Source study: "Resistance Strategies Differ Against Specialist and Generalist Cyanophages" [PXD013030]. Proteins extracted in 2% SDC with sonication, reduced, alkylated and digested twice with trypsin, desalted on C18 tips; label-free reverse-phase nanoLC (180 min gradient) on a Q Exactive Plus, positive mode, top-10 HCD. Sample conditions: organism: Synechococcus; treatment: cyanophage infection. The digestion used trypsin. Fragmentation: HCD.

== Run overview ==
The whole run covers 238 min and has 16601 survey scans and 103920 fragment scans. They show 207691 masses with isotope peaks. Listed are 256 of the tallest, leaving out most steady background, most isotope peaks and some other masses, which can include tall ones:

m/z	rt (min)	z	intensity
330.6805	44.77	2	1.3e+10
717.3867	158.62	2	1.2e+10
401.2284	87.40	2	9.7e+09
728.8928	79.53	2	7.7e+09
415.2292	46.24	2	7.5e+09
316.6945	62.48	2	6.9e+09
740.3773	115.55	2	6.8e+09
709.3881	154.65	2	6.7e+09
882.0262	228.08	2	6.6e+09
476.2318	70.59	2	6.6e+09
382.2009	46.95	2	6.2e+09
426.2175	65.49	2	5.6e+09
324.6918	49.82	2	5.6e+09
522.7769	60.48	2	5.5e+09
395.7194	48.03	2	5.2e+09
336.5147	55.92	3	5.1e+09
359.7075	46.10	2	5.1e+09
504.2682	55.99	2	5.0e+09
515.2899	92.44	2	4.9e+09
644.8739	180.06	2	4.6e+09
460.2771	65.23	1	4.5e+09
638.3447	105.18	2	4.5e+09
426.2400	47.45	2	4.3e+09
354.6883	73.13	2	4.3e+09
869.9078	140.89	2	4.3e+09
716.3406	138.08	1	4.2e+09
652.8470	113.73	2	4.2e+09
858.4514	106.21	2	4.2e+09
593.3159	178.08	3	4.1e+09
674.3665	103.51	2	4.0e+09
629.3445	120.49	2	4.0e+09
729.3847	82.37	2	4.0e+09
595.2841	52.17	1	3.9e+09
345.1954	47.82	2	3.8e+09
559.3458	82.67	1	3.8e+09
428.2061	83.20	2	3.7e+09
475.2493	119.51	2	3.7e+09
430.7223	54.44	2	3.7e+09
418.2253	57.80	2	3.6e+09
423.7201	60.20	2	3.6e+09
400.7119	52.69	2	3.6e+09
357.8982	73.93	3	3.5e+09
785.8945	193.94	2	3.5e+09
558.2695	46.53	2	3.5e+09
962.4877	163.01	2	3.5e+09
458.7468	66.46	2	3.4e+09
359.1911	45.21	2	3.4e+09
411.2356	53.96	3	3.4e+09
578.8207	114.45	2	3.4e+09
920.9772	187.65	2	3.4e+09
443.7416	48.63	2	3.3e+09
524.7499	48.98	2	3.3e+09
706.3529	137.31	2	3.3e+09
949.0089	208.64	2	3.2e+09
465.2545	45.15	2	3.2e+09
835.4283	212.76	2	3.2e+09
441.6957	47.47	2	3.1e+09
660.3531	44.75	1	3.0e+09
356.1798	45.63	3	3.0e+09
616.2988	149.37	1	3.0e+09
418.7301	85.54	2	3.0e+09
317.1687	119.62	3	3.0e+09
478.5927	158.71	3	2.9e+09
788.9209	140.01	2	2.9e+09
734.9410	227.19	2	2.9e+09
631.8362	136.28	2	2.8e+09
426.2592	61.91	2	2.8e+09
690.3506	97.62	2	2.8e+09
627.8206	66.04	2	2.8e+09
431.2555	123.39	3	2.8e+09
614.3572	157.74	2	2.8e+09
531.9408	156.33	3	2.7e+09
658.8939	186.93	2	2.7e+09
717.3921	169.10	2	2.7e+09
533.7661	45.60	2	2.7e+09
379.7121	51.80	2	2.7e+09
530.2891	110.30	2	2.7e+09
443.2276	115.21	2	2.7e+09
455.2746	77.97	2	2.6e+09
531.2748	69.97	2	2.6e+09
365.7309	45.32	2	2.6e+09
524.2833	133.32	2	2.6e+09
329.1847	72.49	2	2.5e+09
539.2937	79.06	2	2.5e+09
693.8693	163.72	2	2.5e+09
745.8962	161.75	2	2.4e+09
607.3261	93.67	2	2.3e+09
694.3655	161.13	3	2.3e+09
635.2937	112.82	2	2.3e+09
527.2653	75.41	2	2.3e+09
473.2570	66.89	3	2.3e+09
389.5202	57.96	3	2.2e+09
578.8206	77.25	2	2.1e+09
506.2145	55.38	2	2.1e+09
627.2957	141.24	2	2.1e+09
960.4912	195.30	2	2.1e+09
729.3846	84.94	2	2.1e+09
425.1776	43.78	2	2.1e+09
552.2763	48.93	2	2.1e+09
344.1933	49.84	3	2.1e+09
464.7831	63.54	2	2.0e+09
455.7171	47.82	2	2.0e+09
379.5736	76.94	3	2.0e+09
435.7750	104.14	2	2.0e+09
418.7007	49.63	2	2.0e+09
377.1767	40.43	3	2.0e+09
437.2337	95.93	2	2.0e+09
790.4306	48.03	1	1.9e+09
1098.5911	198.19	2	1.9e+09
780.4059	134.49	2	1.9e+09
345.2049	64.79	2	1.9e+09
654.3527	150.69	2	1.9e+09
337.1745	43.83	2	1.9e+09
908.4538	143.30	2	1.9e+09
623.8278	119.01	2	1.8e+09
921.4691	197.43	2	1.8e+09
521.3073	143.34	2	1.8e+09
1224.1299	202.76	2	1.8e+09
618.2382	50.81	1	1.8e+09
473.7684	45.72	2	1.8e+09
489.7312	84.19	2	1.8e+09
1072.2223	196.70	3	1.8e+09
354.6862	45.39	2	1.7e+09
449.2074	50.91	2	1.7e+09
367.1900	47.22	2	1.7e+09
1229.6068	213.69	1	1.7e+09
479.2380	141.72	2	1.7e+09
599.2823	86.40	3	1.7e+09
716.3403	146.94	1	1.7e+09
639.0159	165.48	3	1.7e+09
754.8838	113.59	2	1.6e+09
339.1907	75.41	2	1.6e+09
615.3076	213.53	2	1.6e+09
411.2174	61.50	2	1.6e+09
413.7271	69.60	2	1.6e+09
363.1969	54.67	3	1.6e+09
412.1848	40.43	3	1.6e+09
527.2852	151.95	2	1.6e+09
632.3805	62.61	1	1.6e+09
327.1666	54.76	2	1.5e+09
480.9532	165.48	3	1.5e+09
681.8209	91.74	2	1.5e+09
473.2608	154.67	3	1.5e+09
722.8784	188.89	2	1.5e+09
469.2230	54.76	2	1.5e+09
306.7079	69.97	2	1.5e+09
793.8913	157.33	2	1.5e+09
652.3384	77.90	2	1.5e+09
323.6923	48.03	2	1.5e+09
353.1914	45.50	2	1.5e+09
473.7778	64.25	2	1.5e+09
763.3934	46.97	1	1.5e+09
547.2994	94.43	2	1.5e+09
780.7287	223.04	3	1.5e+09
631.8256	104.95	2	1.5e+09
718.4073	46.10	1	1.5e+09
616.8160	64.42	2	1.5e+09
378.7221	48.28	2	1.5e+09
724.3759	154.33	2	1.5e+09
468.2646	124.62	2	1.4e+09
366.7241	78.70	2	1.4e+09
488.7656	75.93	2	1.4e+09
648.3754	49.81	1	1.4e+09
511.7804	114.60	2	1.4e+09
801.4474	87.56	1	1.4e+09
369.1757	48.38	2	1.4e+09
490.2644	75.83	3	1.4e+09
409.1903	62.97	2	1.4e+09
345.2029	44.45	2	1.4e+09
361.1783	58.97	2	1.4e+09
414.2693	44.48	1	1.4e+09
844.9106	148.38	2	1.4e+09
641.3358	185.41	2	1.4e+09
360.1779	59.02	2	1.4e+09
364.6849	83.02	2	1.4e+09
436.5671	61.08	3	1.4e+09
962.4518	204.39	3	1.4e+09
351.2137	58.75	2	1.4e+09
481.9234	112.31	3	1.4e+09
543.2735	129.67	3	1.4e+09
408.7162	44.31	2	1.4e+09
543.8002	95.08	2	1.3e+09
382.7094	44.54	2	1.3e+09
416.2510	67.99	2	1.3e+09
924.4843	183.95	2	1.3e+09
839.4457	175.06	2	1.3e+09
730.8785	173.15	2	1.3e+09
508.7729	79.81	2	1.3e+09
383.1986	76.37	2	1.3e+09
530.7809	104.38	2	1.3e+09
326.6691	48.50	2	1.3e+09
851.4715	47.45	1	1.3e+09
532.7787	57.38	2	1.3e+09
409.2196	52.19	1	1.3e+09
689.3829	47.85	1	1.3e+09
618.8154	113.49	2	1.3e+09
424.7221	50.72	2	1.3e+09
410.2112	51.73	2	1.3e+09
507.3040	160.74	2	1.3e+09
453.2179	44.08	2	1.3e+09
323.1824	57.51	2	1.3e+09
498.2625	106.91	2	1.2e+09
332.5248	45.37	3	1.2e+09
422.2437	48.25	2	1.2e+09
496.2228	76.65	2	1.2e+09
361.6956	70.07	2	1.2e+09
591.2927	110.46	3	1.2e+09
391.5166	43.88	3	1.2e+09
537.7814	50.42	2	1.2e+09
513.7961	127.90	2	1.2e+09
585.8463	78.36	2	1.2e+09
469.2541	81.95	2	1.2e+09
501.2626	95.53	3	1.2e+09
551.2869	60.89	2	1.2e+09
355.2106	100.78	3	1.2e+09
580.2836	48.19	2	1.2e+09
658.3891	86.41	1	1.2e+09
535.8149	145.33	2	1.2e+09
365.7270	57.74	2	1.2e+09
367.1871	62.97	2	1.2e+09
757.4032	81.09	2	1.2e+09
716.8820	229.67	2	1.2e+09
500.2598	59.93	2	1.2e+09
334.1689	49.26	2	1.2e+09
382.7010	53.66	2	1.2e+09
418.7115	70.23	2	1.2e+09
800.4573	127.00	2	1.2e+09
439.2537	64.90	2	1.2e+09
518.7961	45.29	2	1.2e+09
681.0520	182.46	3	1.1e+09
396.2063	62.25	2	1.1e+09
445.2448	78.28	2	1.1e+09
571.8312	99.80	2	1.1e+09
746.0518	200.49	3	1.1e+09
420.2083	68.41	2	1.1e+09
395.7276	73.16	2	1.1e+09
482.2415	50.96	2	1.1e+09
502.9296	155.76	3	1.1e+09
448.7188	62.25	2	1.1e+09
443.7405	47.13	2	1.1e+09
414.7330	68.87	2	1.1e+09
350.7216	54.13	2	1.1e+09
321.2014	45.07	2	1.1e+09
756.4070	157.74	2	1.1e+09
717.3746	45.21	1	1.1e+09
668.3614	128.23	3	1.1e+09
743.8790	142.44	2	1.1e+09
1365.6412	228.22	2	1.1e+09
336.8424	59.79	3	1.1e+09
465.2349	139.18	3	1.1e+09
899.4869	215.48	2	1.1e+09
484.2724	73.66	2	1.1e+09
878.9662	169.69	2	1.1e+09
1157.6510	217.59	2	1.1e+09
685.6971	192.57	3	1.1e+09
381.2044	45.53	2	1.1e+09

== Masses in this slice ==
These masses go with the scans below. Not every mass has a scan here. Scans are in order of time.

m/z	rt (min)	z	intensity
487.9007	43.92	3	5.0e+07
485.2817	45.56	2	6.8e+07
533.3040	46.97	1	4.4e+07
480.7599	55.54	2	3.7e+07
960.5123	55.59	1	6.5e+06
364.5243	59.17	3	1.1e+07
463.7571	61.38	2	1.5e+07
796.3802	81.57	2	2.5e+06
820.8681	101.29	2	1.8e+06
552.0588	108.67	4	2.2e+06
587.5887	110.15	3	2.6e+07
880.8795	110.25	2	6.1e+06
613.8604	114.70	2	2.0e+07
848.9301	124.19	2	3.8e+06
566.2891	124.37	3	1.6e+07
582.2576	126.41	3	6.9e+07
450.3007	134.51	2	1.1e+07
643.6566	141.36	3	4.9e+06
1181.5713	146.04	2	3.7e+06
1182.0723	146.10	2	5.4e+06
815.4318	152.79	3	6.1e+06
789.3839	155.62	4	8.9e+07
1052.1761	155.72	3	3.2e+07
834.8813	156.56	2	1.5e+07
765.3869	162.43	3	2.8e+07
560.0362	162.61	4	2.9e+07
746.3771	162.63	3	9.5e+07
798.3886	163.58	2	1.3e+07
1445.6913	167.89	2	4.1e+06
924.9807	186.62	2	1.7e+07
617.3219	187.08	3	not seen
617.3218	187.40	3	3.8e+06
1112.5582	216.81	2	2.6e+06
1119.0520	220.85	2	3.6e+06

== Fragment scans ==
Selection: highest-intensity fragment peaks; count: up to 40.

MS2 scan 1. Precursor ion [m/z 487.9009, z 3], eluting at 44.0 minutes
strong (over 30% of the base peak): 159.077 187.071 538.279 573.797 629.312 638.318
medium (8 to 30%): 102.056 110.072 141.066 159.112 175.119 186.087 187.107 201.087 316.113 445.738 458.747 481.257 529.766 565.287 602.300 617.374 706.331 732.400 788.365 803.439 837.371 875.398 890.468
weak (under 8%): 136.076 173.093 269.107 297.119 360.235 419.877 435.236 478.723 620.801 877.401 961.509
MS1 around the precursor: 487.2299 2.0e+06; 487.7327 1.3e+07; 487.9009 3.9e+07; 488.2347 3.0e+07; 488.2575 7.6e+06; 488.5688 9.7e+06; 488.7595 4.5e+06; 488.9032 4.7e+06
Potential peptides:
1. DAEANASADKEK(cam)R (65%)
2. DAEANASADK(cam)EKR (5%)
The fragments leave the site open.
Identified fragments (top candidate): 175.12 is y1+, 360.24 is y2+, 617.37 is y4+, 732.40 is y5+, 803.44 is y6+, 890.47 is y7+, 445.74 is y7++, 961.51 is y8+, 481.26 is y8++, 538.28 is y9++, 573.80 is y10++, 638.32 is y11++, 187.07 is b2+, 316.11 is b3+, 529.77 is y9-NH3++, 565.29 is y10-NH3++, 629.31 is y11-H2O++, 159.08 is a2+, 173.09 is int(AE-CO), 186.09 is int(AN), 201.09 is int(AE), 102.06 is imm E

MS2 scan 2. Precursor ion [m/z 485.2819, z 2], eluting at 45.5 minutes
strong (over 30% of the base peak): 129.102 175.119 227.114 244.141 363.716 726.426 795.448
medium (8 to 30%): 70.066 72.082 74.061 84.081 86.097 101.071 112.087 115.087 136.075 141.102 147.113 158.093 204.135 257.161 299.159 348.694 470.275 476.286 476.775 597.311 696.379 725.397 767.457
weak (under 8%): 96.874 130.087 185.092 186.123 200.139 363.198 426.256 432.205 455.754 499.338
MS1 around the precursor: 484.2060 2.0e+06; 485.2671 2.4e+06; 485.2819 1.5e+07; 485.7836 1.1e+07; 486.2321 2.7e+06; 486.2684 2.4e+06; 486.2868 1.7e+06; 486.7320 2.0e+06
Potential peptides:
1. SRPQQVVR (95%)
Identified fragments: 175.12 is y1+, 726.43 is y6+, 363.72 is y6++, 244.14 is b2+, 597.31 is b5+, 299.16 is b5++, 696.38 is b6+, 348.69 is b6++, 795.45 is b7+, 158.09 is y1-NH3+, 257.16 is y2-NH3+, 227.11 is b2-NH3+, 767.46 is a7+, 476.78 is p-NH3++, 70.07 is imm P, 72.08 is imm V, 101.07 is imm Q, 112.09 is imm R-NH3

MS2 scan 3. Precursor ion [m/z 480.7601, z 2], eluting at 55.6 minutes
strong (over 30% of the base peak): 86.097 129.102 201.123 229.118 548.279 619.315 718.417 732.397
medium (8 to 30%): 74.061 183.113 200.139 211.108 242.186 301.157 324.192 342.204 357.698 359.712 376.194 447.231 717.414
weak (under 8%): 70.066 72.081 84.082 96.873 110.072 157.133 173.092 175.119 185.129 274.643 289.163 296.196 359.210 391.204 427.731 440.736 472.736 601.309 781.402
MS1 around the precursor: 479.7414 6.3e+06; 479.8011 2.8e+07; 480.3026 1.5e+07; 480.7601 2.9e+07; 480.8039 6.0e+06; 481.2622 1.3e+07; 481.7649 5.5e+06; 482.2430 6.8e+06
Potential peptides:
1. EVIATAGSGR (99%)
Identified fragments: 175.12 is y1+, 376.19 is y4+, 447.23 is y5+, 548.28 is y6+, 274.64 is y6++, 619.32 is y7+, 732.40 is y8+, 229.12 is b2+, 342.20 is b3+, 601.31 is y7-H2O+, 357.70 is y8-H2O++, 211.11 is b2-H2O+, 324.19 is b3-H2O+, 201.12 is a2+, 157.13 is int(IA-CO), 173.09 is int(AT), 185.13 is int(IA), 72.08 is imm V, 74.06 is imm T, 86.10 is imm L/I

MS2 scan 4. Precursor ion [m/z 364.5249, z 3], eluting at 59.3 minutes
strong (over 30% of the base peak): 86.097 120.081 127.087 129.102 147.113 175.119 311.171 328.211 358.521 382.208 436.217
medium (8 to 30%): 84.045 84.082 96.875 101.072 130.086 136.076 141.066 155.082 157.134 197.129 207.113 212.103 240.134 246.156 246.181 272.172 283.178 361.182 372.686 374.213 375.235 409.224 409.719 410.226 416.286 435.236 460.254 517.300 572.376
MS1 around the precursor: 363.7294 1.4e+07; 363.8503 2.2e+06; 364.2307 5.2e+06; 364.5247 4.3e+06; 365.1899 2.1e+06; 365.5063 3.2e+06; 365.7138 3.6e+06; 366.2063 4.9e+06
Potential peptides:
1. QADRYSVPR (35%)
Identified fragments: 175.12 is y1+, 272.17 is y2+, 311.17 is y5++, 101.07 is a1+, 358.52 is p-H2O+++, 84.05 is imm Q-NH3, 136.08 is imm Y

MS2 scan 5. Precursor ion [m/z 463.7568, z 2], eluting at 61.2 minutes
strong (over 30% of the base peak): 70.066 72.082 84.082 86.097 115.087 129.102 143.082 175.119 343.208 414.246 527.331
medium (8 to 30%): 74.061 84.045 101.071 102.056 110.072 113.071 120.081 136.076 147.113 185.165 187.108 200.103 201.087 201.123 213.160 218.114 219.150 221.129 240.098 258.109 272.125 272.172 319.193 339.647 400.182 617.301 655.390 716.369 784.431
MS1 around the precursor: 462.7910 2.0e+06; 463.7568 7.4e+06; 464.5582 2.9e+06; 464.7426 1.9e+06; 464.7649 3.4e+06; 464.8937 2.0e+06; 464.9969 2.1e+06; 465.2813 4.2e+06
Potential peptides:
1. AAEQIAAPR (99%)
Identified fragments: 175.12 is y1+, 272.17 is y2+, 343.21 is y3+, 414.25 is y4+, 527.33 is y5+, 655.39 is y6+, 784.43 is y7+, 143.08 is b2+, 272.13 is b3+, 400.18 is b4+, 115.09 is a2+, 201.09 is int(AE), 240.10 is int(EQ-H2O), 258.11 is int(EQ), 70.07 is imm P, 84.05 is imm E-H2O, 86.10 is imm L/I, 101.07 is imm Q, 102.06 is imm E

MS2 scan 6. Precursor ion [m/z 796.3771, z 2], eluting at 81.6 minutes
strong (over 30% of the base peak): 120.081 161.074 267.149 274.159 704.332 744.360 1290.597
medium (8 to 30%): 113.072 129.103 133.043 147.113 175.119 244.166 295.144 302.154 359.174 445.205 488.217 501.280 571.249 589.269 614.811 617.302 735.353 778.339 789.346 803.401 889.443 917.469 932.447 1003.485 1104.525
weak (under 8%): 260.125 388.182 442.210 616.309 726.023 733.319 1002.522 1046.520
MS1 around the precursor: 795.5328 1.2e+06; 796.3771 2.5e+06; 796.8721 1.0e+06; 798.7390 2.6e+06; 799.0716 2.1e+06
Potential peptides:
1. (cam)-MLGETAEVSGGGGGGGAK (60%)
2. M(cam)LGETAEVSGGGGGGGAK (10%)
The fragments leave the site open.
Identified fragments (top candidate): 147.11 is y1+, 617.30 is y9+, 704.33 is y10+, 803.40 is y11+, 932.45 is y12+, 1003.49 is y13+, 1104.53 is y14+, 1290.60 is y16+, 302.15 is b2+, 359.17 is b3+, 488.22 is b4+, 589.27 is b5+, 789.35 is b7+, 129.10 is y1-H2O+, 571.25 is b5-H2O+, 161.07 is a1+, 274.16 is a2+

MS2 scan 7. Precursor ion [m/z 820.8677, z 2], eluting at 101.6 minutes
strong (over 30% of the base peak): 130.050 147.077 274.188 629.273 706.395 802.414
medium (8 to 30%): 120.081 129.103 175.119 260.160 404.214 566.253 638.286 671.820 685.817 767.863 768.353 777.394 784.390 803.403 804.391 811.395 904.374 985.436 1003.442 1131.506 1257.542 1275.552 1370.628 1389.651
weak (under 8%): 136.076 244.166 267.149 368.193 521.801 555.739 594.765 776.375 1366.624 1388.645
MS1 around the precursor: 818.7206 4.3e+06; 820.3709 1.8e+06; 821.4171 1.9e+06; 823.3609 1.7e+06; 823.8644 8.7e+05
Potential peptides: unassigned

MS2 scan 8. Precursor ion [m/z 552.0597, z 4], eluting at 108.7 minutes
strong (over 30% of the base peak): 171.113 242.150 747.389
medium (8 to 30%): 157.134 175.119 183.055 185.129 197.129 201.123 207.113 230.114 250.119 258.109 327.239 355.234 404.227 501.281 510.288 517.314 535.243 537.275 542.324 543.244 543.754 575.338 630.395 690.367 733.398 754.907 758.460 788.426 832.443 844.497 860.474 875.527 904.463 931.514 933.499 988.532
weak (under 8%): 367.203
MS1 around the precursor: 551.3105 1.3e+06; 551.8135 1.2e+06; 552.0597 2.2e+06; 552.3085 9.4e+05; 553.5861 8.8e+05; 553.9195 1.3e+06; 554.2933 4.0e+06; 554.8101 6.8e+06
Potential peptides:
1. (cam)-KLRPGEPPSVSGGQQLLQTR (20%)
2. K(cam)LRPGEPPSVSGGQQLLQTR (15%)
The fragments leave the site open.
Identified fragments (top candidate): 175.12 is y1+, 404.23 is y3+, 517.31 is y4+, 630.40 is y5+, 758.46 is y6+, 510.29 is b9++, 788.43 is b15++, 501.28 is b9-H2O++

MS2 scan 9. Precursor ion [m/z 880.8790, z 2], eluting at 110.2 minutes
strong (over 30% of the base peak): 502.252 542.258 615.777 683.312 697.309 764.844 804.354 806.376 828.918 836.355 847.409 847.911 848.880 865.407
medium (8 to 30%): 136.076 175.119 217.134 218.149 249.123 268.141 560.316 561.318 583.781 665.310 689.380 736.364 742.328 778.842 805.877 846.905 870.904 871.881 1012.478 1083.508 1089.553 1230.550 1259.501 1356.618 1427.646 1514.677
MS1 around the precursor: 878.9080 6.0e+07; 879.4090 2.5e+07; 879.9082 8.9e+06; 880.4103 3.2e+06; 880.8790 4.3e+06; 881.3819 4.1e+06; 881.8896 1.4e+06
Potential peptides:
1. (pyro)-QRPHPHEFAM(ox)YYDA (99%)
Identified fragments: 1259.50 is y10+, 268.14 is b2+, 502.25 is b4+, 736.36 is b6+, 865.41 is b7+, 1012.48 is b8+, 1083.51 is b9+, 542.26 is b9++, 1230.55 is b10+, 615.78 is b10++, 697.31 is b11++, 778.84 is b12++, 836.36 is b13++, 848.88 is p-CH4SO++, 871.88 is p-H2O++, 136.08 is imm Y

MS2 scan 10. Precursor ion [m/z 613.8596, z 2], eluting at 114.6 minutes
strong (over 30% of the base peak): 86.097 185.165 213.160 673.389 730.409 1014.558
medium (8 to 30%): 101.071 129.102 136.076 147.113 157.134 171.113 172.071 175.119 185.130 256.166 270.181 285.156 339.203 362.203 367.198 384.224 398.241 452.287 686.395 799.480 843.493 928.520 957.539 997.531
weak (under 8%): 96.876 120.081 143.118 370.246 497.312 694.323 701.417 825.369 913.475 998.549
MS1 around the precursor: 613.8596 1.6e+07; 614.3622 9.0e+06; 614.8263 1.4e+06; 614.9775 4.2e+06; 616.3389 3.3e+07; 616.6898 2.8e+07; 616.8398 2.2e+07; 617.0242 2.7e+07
Potential peptides:
1. ALAAAQAELAVAK (90%)
Identified fragments: 147.11 is y1+, 701.42 is y7+, 185.13 is b2+, 256.17 is b3+, 398.24 is b5+, 129.10 is y1-H2O+, 370.25 is y4-H2O+, 157.13 is a2+, 86.10 is imm L/I, 101.07 is imm Q

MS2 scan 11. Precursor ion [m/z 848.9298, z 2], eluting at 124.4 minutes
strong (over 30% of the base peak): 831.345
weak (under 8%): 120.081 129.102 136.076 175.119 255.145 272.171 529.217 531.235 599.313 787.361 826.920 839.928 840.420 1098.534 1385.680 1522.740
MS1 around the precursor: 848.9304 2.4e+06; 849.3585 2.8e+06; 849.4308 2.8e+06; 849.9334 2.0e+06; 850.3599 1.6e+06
Potential peptides:
1. RAELETSISSGYLDR (60%)
Identified fragments: 175.12 is y1+, 1098.53 is y10+, 599.31 is b5+, 1522.74 is b14+, 839.93 is p-H2O++, 840.42 is p-NH3++, 136.08 is imm Y

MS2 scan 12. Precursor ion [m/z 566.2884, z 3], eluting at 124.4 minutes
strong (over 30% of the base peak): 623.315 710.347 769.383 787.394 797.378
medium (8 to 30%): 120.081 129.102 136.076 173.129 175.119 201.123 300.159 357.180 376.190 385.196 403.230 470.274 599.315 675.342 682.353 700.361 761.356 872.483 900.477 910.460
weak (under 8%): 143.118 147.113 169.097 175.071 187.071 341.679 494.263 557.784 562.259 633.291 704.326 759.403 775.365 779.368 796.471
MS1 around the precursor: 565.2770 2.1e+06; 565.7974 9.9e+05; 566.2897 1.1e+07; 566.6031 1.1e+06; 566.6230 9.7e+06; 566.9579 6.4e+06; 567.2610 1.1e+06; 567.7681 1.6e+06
Potential peptides:
1. RAELETSISSGYLDR (99%)
Identified fragments: 175.12 is y1+, 403.23 is y3+, 623.32 is y5+, 710.35 is y6+, 797.38 is y7+, 910.46 is y8+, 470.27 is b4+, 599.32 is b5+, 300.16 is b5++, 700.36 is b6+, 787.39 is b7+, 900.48 is b8+, 494.26 is b9++, 779.37 is y7-H2O+, 682.35 is b6-H2O+, 341.68 is b6-H2O++, 769.38 is b7-H2O+, 385.20 is b7-H2O++, 759.40 is a7+, 872.48 is a8+, 173.13 is int(SI-CO), 175.07 is int(SS), 201.12 is int(SI), 136.08 is imm Y

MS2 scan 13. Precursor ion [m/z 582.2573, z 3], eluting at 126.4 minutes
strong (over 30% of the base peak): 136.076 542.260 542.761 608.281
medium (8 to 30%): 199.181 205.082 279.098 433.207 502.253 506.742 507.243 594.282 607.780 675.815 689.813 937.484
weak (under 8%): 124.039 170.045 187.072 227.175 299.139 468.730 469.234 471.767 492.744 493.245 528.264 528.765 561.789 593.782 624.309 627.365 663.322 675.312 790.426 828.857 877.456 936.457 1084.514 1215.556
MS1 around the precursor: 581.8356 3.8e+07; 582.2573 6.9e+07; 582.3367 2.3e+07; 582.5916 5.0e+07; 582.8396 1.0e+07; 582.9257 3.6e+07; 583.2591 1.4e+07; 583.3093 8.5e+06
Relative to scan 9, the neutral mass is about 15.99 Da lighter. Shared peaks include that scan's b4+ and b9++. Shifted by that mass, divided by the ion's charge: scan 9's b10++ to 607.78.
Potential peptides:
1. (pyro)-QRPHPHEFAMYYDA (90%)
Identified fragments: 205.08 is y2+, 502.25 is b4+, 433.21 is b7++, 506.74 is b8++, 542.26 is b9++, 607.78 is b10++, 187.07 is y2-H2O+, 469.23 is int(PHPH), 136.08 is imm Y

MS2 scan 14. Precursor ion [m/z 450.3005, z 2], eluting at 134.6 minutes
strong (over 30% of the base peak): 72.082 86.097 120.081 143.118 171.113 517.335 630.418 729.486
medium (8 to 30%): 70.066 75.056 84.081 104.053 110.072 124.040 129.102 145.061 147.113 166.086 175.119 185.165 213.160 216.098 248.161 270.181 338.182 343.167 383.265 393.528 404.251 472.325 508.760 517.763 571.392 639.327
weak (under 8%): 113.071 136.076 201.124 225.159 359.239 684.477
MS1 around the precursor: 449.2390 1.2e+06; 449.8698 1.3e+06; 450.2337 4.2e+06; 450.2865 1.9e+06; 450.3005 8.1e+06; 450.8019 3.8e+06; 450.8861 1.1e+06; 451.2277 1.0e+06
Potential peptides:
1. GIVLIGVTK (99%)
Identified fragments: 147.11 is y1+, 248.16 is y2+, 404.25 is y4+, 517.34 is y5+, 630.42 is y6+, 729.49 is y7+, 171.11 is b2+, 270.18 is b3+, 383.27 is b4+, 129.10 is y1-H2O+, 143.12 is a2+, 185.17 is int(IV-CO), 201.12 is int(VT), 213.16 is int(IV), 72.08 is imm V, 84.08 is imm K-NH3, 86.10 is imm L/I

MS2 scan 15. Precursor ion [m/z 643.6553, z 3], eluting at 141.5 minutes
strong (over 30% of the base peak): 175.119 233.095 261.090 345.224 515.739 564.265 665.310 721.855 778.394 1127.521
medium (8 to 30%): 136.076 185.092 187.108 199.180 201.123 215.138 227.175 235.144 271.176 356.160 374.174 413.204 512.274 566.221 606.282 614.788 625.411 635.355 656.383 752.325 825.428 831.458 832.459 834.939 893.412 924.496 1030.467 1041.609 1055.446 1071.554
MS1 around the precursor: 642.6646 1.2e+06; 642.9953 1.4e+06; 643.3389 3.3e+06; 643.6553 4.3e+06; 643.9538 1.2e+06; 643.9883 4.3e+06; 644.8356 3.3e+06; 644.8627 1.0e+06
Potential peptides:
1. EMLIITTPHDQEAFQR (99%)
Identified fragments: 175.12 is y1+, 893.41 is y7+, 1030.47 is y8+, 515.74 is y8++, 1127.52 is y9+, 564.27 is y9++, 614.79 is y10++, 665.31 is y11++, 721.86 is y12++, 834.94 is y14++, 261.09 is b2+, 374.17 is b3+, 606.28 is y10-NH3++, 233.10 is a2+, 199.18 is int(LI-CO), 215.14 is int(IT), 227.18 is int(LI)

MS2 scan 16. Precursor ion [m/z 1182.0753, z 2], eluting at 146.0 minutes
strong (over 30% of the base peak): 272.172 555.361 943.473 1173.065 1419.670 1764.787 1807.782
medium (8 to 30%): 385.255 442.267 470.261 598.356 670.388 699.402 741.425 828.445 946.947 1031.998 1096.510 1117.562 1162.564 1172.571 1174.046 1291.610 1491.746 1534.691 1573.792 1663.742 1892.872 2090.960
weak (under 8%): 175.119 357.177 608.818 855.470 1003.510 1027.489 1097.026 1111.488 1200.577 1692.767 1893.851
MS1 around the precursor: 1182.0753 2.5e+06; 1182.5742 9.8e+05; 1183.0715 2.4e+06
Potential peptides:
1. VAEGLKTEDGAEC(cam)FNAN(deam)GLIPR isolated at M+1 (90%)
Identified fragments: 175.12 is y1+, 272.17 is y2+, 385.26 is y3+, 555.36 is y5+, 670.39 is y6+, 741.43 is y7+, 855.47 is y8+, 1162.56 is y10+, 1291.61 is y11+, 1419.67 is y13+, 1534.69 is y14+, 1663.74 is y15+, 1764.79 is y16+, 1892.87 is y17+, 946.95 is y17++, 1032.00 is y19++, 1096.51 is y20++, 357.18 is b4+, 470.26 is b5+, 598.36 is b6+, 699.40 is b7+, 828.45 is b8+, 943.47 is b9+, 1200.58 is b12+, 1692.77 is b16+, 1807.78 is b17+, 2090.96 is b20+, 442.27 is a5+, 1172.57 is p-H2O++, 1173.07 is p-NH3++

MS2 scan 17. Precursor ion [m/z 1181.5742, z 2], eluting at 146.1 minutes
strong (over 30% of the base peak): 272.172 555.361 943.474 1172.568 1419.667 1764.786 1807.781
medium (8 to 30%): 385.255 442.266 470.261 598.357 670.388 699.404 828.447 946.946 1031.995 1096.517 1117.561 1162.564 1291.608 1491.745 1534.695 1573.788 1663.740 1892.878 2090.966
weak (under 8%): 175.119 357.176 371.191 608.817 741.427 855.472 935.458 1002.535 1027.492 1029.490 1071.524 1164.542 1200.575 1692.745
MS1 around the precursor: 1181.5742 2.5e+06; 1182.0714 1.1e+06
Potential peptides:
1. VAEGLKTEDGAEC(cam)FNAN(deam)GLIPR (99%)
Identified fragments: 175.12 is y1+, 272.17 is y2+, 385.26 is y3+, 555.36 is y5+, 670.39 is y6+, 741.43 is y7+, 855.47 is y8+, 1002.54 is y9+, 1162.56 is y10+, 1291.61 is y11+, 1419.67 is y13+, 1534.70 is y14+, 1663.74 is y15+, 1764.79 is y16+, 1892.88 is y17+, 946.95 is y17++, 1032.00 is y19++, 1096.52 is y20++, 357.18 is b4+, 470.26 is b5+, 598.36 is b6+, 699.40 is b7+, 828.45 is b8+, 943.47 is b9+, 1071.52 is b11+, 1200.58 is b12+, 1692.75 is b16+, 1807.78 is b17+, 2090.97 is b20+, 442.27 is a5+, 1172.57 is p-H2O++, 371.19 is int(AEGL)

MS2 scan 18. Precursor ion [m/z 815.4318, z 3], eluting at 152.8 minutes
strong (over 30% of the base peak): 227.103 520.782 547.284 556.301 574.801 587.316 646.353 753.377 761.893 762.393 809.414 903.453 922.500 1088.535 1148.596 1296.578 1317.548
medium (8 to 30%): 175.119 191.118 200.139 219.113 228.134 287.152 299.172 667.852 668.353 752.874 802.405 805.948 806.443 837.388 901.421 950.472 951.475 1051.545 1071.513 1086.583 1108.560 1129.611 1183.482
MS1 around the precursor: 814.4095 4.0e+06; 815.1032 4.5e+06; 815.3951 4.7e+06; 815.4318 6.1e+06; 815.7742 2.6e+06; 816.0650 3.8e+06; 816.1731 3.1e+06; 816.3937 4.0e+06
Potential peptides:
1. KVAVDAVGAKPGDWVIC(cam)VSSSAAR isolated at M+1 (60%)
Identified fragments: 175.12 is y1+, 837.39 is y8+, 950.47 is y9+, 1108.56 is y22++, 951.48 is y9+ 13C

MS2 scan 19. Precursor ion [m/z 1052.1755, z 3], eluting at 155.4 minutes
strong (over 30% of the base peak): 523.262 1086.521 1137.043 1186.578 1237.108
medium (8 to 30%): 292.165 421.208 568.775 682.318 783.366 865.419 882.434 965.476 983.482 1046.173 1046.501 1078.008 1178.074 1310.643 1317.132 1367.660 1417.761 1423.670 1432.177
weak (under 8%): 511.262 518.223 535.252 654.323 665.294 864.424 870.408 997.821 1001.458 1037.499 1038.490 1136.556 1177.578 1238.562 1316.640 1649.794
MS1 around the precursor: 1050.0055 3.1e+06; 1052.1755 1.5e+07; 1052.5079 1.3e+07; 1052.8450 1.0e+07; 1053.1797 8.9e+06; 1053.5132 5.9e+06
Potential peptides:
1. YKENFTVTPPEIALNEGDDRINDGQYR (90%)
Identified fragments: 523.26 is y4+, 865.42 is y7+, 511.26 is y8++, 568.78 is y9++, 1086.52 is y19++, 1137.04 is y20++, 1186.58 is y21++, 1237.11 is y22++, 1310.64 is y23++, 1367.66 is y24++, 1432.18 is y25++, 997.82 is y26+++, 292.17 is b2+, 421.21 is b3+, 535.25 is b4+, 682.32 is b5+, 783.37 is b6+, 882.43 is b7+, 983.48 is b8+, 1177.58 is b10+, 1316.64 is b23++, 1078.01 is y19-NH3++, 1178.07 is y21-NH3++, 1423.67 is y25-NH3++, 518.22 is b4-NH3+, 665.29 is b5-NH3+, 864.42 is b7-H2O+, 965.48 is b8-H2O+, 654.32 is a5+, 1046.17 is p-H2O+++, 1046.50 is p-NH3+++, 1317.13 is b23++ 13C

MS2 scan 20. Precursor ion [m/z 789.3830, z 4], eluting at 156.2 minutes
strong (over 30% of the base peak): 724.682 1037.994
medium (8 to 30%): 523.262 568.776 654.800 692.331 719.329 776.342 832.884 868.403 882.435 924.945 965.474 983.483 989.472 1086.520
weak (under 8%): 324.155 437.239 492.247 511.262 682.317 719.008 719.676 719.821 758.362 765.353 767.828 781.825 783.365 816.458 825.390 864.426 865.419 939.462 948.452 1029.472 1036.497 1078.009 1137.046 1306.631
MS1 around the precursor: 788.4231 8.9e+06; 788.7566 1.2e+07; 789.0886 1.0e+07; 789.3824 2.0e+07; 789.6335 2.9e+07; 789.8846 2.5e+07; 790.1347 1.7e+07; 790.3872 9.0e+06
Same neutral mass as scan 19, at another charge. The peaks in common include that scan's b7+, b8+, y4+, y7+, y8++, y9++, y19++ and y20++.
Potential peptides:
1. YKENFTVTPPEIALNEGDDRINDGQYR (99%)
Identified fragments: 523.26 is y4+, 865.42 is y7+, 511.26 is y8++, 568.78 is y9++, 654.80 is y11++, 776.34 is y13++, 832.88 is y14++, 868.40 is y15++, 924.95 is y16++, 989.47 is y17++, 1037.99 is y18++, 692.33 is y18+++, 1086.52 is y19++, 724.68 is y19+++, 1137.05 is y20++, 758.36 is y20+++, 682.32 is b5+, 783.37 is b6+, 882.44 is b7+, 983.48 is b8+, 492.25 is b8++, 1306.63 is b11+, 767.83 is y13-NH3++, 1029.47 is y18-NH3++, 1078.01 is y19-NH3++, 765.35 is b6-H2O+, 864.43 is b7-H2O+, 965.47 is b8-H2O+, 324.16 is int(PPE), 437.24 is int(PPEI)

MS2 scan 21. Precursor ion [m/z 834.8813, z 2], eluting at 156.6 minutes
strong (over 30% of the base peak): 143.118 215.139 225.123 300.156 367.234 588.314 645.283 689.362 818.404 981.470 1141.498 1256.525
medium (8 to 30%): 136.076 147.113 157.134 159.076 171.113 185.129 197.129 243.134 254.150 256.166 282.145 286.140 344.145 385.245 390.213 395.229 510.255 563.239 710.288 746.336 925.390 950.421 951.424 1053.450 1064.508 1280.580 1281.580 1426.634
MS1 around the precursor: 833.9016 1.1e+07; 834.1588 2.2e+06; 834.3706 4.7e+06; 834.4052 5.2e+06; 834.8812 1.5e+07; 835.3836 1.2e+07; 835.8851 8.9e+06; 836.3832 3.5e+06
Potential peptides:
1. ELGIDC(cam)YETPTGWK (99%)
Identified fragments: 147.11 is y1+, 390.21 is y3+, 588.31 is y5+, 689.36 is y6+, 818.40 is y7+, 981.47 is y8+, 1141.50 is y9+, 1256.53 is y10+, 1426.63 is y12+, 243.13 is b2+, 300.16 is b3+, 225.12 is b2-H2O+, 282.15 is b3-H2O+, 395.23 is b4-H2O+, 510.26 is b5-H2O+, 215.14 is a2+, 143.12 is int(LG-CO), 159.08 is int(TG), 171.11 is int(LG), 286.14 is int(GID), 136.08 is imm Y

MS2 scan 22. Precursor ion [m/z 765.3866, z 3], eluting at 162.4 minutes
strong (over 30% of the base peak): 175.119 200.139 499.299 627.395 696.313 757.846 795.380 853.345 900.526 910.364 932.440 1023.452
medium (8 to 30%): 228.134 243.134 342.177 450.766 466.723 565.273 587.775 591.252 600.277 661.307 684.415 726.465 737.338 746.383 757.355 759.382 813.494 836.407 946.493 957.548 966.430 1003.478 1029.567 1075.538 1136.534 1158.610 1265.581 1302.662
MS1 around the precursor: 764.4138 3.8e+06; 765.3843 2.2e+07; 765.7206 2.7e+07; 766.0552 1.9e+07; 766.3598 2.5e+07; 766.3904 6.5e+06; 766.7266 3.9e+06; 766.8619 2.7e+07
Potential peptides:
1. (cam)-RFDDFDGLLEESSVKPVQR (40%)
2. RFDD(cam)FDGLLEESSVKPVQR (15%)
3. RFD(cam)DFDGLLEESSVKPVQR (15%)
The fragments leave the site open.
Identified fragments (top candidate): 175.12 is y1+, 499.30 is y4+, 627.40 is y5+, 726.47 is y6+, 813.49 is y7+, 900.53 is y8+, 450.77 is y8++, 1029.57 is y9+, 1158.61 is y10+, 591.25 is b4+, 853.35 is b6+, 910.36 is b7+, 1023.45 is b8+, 1136.53 is b9+, 1265.58 is b10+, 759.38 is p-H2O+++, 200.14 is int(VQ-CO), 228.13 is int(VQ), 243.13 is int(LE)

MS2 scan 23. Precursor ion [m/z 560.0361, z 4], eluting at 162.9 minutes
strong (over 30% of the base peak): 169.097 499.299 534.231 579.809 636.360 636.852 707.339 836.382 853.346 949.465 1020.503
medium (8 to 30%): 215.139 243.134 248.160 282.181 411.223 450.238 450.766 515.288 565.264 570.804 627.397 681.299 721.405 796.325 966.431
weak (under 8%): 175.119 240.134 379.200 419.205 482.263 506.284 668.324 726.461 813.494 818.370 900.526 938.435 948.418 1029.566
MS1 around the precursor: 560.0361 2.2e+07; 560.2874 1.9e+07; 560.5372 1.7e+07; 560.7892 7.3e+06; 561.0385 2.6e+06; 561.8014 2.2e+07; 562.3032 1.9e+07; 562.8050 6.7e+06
Potential peptides:
1. RFDDFDGLLEESSVKPVQR (99%)
Identified fragments: 175.12 is y1+, 499.30 is y4+, 627.40 is y5+, 726.46 is y6+, 813.49 is y7+, 900.53 is y8+, 450.77 is y8++, 1029.57 is y9+, 515.29 is y9++, 579.81 is y10++, 721.41 is y13++, 419.21 is b3+, 534.23 is b4+, 681.30 is b5+, 796.33 is b6+, 853.35 is b7+, 966.43 is b8+, 506.28 is y9-H2O++, 570.80 is y10-H2O++, 948.42 is b8-H2O+, 938.44 is a8+, 215.14 is int(LE-CO), 243.13 is int(LE)

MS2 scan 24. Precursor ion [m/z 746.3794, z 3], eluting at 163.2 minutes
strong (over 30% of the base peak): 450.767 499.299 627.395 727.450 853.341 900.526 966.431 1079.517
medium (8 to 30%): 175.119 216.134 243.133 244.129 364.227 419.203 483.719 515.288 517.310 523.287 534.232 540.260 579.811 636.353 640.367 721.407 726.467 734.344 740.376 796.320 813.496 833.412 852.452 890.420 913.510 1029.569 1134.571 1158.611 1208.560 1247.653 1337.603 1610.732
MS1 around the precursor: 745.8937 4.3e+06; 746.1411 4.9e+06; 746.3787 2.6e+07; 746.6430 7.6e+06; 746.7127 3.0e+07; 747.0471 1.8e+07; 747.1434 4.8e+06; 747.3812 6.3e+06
The same neutral mass as scan 23, in a different charge state and at about the same time. The peaks in common include scan 23's y6+, y7+, y8+, y8++, y9+, y9++, y10++ and y13++.
Potential peptides:
1. RFDDFDGLLEESSVKPVQR (99%)
Identified fragments: 175.12 is y1+, 499.30 is y4+, 627.40 is y5+, 726.47 is y6+, 813.50 is y7+, 900.53 is y8+, 450.77 is y8++, 1029.57 is y9+, 515.29 is y9++, 1158.61 is y10+, 579.81 is y10++, 636.35 is y11++, 721.41 is y13++, 852.45 is y15++, 419.20 is b3+, 534.23 is b4+, 796.32 is b6+, 853.34 is b7+, 966.43 is b8+, 483.72 is b8++, 1079.52 is b9+, 540.26 is b9++, 1208.56 is b10+, 1337.60 is b11+, 1610.73 is b14+, 740.38 is p-H2O+++, 243.13 is int(LE)

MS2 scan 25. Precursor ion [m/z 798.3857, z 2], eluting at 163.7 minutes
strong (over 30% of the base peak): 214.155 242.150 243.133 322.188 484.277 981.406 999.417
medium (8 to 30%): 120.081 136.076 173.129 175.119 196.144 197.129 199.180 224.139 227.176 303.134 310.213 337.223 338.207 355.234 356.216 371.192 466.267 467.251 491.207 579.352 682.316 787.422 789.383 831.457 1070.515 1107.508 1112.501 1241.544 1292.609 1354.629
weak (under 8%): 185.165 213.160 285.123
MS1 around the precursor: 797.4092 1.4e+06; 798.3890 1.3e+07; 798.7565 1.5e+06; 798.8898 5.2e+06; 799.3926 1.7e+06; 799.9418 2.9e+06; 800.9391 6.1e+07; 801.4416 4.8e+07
Potential peptides:
1. QLLEIW(ox)DSSADFR (75%)
Identified fragments: 175.12 is y1+, 322.19 is y2+, 682.32 is y6+, 999.42 is y8+, 1112.50 is y9+, 1241.54 is y10+, 1354.63 is y11+, 242.15 is b2+, 355.23 is b3+, 484.28 is b4+, 981.41 is y8-H2O+, 491.21 is y8-H2O++, 224.14 is b2-H2O+, 337.22 is b3-H2O+, 338.21 is b3-NH3+, 466.27 is b4-H2O+, 467.25 is b4-NH3+, 579.35 is b5-H2O+, 1070.52 is b9-H2O+, 214.16 is a2+, 789.38 is p-H2O++, 199.18 is int(LL-CO), 227.18 is int(LL), 243.13 is int(LE), 356.22 is int(LLE), 120.08 is imm F

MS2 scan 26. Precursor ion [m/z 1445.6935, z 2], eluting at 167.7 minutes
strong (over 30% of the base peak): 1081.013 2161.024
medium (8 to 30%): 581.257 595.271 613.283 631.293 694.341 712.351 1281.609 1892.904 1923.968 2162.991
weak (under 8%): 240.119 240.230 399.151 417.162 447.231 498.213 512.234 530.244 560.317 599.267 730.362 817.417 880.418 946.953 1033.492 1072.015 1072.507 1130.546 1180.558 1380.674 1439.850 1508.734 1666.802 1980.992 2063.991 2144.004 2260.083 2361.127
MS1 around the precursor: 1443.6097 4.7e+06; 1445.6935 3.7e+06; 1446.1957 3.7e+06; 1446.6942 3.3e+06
Potential peptides:
1. DAETLTVPGNPEGTQVTFSEQEINTGR (99%)
Identified fragments: 447.23 is y4+, 560.32 is y5+, 817.42 is y7+, 1033.49 is y9+, 1180.56 is y10+, 1380.67 is y12+, 1508.73 is y13+, 1666.80 is y15+, 1892.90 is y17+, 946.95 is y17++, 2161.02 is y20+, 1081.01 is y20++, 2260.08 is y21+, 1130.55 is y21++, 2361.13 is y22+, 417.16 is b4+, 530.24 is b5+, 631.29 is b6+, 730.36 is b7+, 2144.00 is y20-NH3+, 1072.02 is y20-H2O++, 1072.51 is y20-NH3++, 399.15 is b4-H2O+, 512.23 is b5-H2O+, 613.28 is b6-H2O+, 712.35 is b7-H2O+

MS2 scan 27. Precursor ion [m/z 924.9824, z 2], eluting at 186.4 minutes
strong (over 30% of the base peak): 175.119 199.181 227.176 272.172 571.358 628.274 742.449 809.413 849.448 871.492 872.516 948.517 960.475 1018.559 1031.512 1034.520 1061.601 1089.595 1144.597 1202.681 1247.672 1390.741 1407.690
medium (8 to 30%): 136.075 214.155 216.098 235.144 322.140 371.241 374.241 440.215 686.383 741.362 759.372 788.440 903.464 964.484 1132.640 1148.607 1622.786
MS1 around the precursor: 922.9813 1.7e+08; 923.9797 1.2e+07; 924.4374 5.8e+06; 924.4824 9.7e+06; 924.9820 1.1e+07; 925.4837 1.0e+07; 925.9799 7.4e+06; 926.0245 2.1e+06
Potential peptides:
1. LLSQC(cam)DALVYDSLVPR (99%)
Identified fragments: 175.12 is y1+, 272.17 is y2+, 371.24 is y3+, 571.36 is y5+, 686.38 is y6+, 849.45 is y7+, 948.52 is y8+, 1061.60 is y9+, 1132.64 is y10+, 1247.67 is y11+, 1407.69 is y12+, 1622.79 is y14+, 227.18 is b2+, 759.37 is y13-H2O++, 199.18 is a2+, 216.10 is int(SQ), 136.08 is imm Y

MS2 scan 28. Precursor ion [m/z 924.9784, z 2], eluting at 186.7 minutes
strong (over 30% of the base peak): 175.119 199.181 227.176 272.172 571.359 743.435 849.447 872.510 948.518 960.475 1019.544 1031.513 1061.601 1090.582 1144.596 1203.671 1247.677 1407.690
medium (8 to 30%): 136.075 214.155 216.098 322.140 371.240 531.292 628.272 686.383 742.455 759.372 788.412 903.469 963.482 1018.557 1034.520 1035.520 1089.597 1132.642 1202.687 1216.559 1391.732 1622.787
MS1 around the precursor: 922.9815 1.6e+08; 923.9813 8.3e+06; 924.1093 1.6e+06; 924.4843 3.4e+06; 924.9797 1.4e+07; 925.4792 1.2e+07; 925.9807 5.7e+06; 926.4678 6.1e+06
Same precursor as scan 27 and at about the same time. The peaks in common include that scan's y5+, y6+, y7+, y8+, y9+, y10+, y12+ and y14+.
Potential peptides:
1. LLSQC(cam)DALVYDSLVPR (99%)
Identified fragments: 175.12 is y1+, 272.17 is y2+, 371.24 is y3+, 571.36 is y5+, 686.38 is y6+, 849.45 is y7+, 948.52 is y8+, 1061.60 is y9+, 1132.64 is y10+, 1407.69 is y12+, 1622.79 is y14+, 227.18 is b2+, 759.37 is y13-H2O++, 199.18 is a2+, 216.10 is int(SQ), 136.08 is imm Y

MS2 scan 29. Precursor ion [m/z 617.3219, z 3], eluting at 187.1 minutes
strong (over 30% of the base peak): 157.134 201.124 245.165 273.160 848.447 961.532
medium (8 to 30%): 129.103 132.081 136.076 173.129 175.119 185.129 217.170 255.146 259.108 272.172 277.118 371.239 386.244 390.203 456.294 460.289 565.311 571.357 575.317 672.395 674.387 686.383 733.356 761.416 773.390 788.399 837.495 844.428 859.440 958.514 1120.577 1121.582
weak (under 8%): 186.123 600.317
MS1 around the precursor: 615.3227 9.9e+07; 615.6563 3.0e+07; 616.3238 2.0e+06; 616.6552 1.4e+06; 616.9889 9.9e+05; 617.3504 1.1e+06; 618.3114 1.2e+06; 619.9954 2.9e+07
Potential peptides:
1. LLSQC(cam)DALVYDSLVPR isolated at M+1 (80%)
Identified fragments: 175.12 is y1+, 272.17 is y2+, 371.24 is y3+, 186.12 is y3++, 571.36 is y5+, 686.38 is y6+, 255.15 is y2-NH3+, 859.44 is y15-H2O++, 136.08 is imm Y

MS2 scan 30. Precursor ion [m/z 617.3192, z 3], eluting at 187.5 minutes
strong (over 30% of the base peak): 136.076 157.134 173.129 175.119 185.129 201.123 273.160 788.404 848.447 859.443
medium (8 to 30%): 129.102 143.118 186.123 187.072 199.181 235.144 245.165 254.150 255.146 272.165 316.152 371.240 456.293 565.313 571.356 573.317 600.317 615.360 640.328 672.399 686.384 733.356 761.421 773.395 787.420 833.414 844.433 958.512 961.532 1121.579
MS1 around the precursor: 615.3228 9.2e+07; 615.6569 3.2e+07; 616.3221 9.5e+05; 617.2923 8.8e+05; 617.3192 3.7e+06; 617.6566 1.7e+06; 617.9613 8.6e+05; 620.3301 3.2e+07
Potential peptides:
1. LLSQ(deam)C(cam)DALVYDSLVPR (35%)
2. LLSQC(cam)DALVYDSLVPR isolated at M+1 (10%)
Deamidation and a 13C precursor both add about 1 Da.
Identified fragments (top candidate): 175.12 is y1+, 371.24 is y3+, 186.12 is y3++, 571.36 is y5+, 686.38 is y6+, 255.15 is y2-NH3+, 199.18 is a2+, 136.08 is imm Y

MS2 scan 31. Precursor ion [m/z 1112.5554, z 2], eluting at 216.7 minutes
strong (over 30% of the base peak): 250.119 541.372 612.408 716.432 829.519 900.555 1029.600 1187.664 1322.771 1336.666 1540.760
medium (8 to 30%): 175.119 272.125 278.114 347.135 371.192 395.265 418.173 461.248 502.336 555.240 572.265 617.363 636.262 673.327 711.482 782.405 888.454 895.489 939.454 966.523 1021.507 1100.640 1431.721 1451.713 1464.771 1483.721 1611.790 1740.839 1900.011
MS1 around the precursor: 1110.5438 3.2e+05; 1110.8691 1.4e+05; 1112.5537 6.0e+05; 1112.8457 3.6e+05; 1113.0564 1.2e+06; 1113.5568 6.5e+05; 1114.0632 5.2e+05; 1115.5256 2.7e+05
Potential peptides:
1. GVDVIEAGFPFASAGDFAAVQR (90%)
Identified fragments: 175.12 is y1+, 1021.51 is y10+, 1336.67 is y13+, 1483.72 is y14+, 1540.76 is y15+, 1611.79 is y16+, 1740.84 is y17+, 272.13 is b3+, 371.19 is b4+, 888.45 is b9+

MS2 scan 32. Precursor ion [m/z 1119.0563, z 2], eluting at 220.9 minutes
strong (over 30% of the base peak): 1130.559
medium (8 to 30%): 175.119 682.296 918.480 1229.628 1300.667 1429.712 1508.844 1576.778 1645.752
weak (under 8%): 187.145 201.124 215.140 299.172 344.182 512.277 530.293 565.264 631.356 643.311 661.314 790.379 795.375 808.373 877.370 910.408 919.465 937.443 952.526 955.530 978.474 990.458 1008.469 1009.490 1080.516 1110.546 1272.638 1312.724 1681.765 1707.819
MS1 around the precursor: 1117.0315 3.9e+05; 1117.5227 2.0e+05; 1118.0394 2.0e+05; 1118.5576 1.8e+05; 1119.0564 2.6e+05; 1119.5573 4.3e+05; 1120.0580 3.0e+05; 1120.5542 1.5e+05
Potential peptides:
1. TVIDTMFEAVPDWTQTQVR (99%)
Identified fragments: 175.12 is y1+, 631.36 is y5+, 918.48 is y7+, 1130.56 is y9+, 1229.63 is y10+, 1300.67 is y11+, 1429.71 is y12+, 1576.78 is y13+, 1707.82 is y14+, 201.12 is b2+, 937.44 is b8+, 1008.47 is b9+, 512.28 is b5-H2O+, 643.31 is b6-H2O+, 790.38 is b7-H2O+, 990.46 is b9-H2O+, 1110.55 is p-NH3++

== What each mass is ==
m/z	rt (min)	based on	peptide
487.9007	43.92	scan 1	DAEANASADKEK(cam)R (uncertain)
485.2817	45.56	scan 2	SRPQQVVR
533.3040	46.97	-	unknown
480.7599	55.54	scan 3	EVIATAGSGR
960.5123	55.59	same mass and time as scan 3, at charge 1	EVIATAGSGR
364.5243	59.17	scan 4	QADRYSVPR (only a guess)
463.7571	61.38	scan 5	AAEQIAAPR
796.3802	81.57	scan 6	(cam)-MLGETAEVSGGGGGGGAK (uncertain)
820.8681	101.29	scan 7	unknown
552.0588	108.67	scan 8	(cam)-KLRPGEPPSVSGGQQLLQTR (only a guess)
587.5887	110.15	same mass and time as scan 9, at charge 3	(pyro)-QRPHPHEFAM(ox)YYDA
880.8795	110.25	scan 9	(pyro)-QRPHPHEFAM(ox)YYDA
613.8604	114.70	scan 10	ALAAAQAELAVAK
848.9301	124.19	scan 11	RAELETSISSGYLDR (uncertain)
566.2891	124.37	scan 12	RAELETSISSGYLDR
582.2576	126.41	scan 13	(pyro)-QRPHPHEFAMYYDA
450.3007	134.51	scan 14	GIVLIGVTK
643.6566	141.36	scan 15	EMLIITTPHDQEAFQR
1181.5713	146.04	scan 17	VAEGLKTEDGAEC(cam)FNAN(deam)GLIPR
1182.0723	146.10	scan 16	VAEGLKTEDGAEC(cam)FNAN(deam)GLIPR isolated at M+1
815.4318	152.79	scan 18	KVAVDAVGAKPGDWVIC(cam)VSSSAAR isolated at M+1 (uncertain)
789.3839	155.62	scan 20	YKENFTVTPPEIALNEGDDRINDGQYR
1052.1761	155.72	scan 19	YKENFTVTPPEIALNEGDDRINDGQYR
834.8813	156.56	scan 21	ELGIDC(cam)YETPTGWK
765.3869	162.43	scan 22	(cam)-RFDDFDGLLEESSVKPVQR (only a guess)
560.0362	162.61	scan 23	RFDDFDGLLEESSVKPVQR
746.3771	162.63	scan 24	RFDDFDGLLEESSVKPVQR
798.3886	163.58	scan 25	QLLEIW(ox)DSSADFR (uncertain)
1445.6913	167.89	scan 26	DAETLTVPGNPEGTQVTFSEQEINTGR
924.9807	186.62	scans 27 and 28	LLSQC(cam)DALVYDSLVPR
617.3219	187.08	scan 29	LLSQC(cam)DALVYDSLVPR isolated at M+1 (uncertain)
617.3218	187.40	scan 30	LLSQ(deam)C(cam)DALVYDSLVPR (only a guess)
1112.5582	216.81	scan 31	GVDVIEAGFPFASAGDFAAVQR
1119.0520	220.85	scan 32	TVIDTMFEAVPDWTQTQVR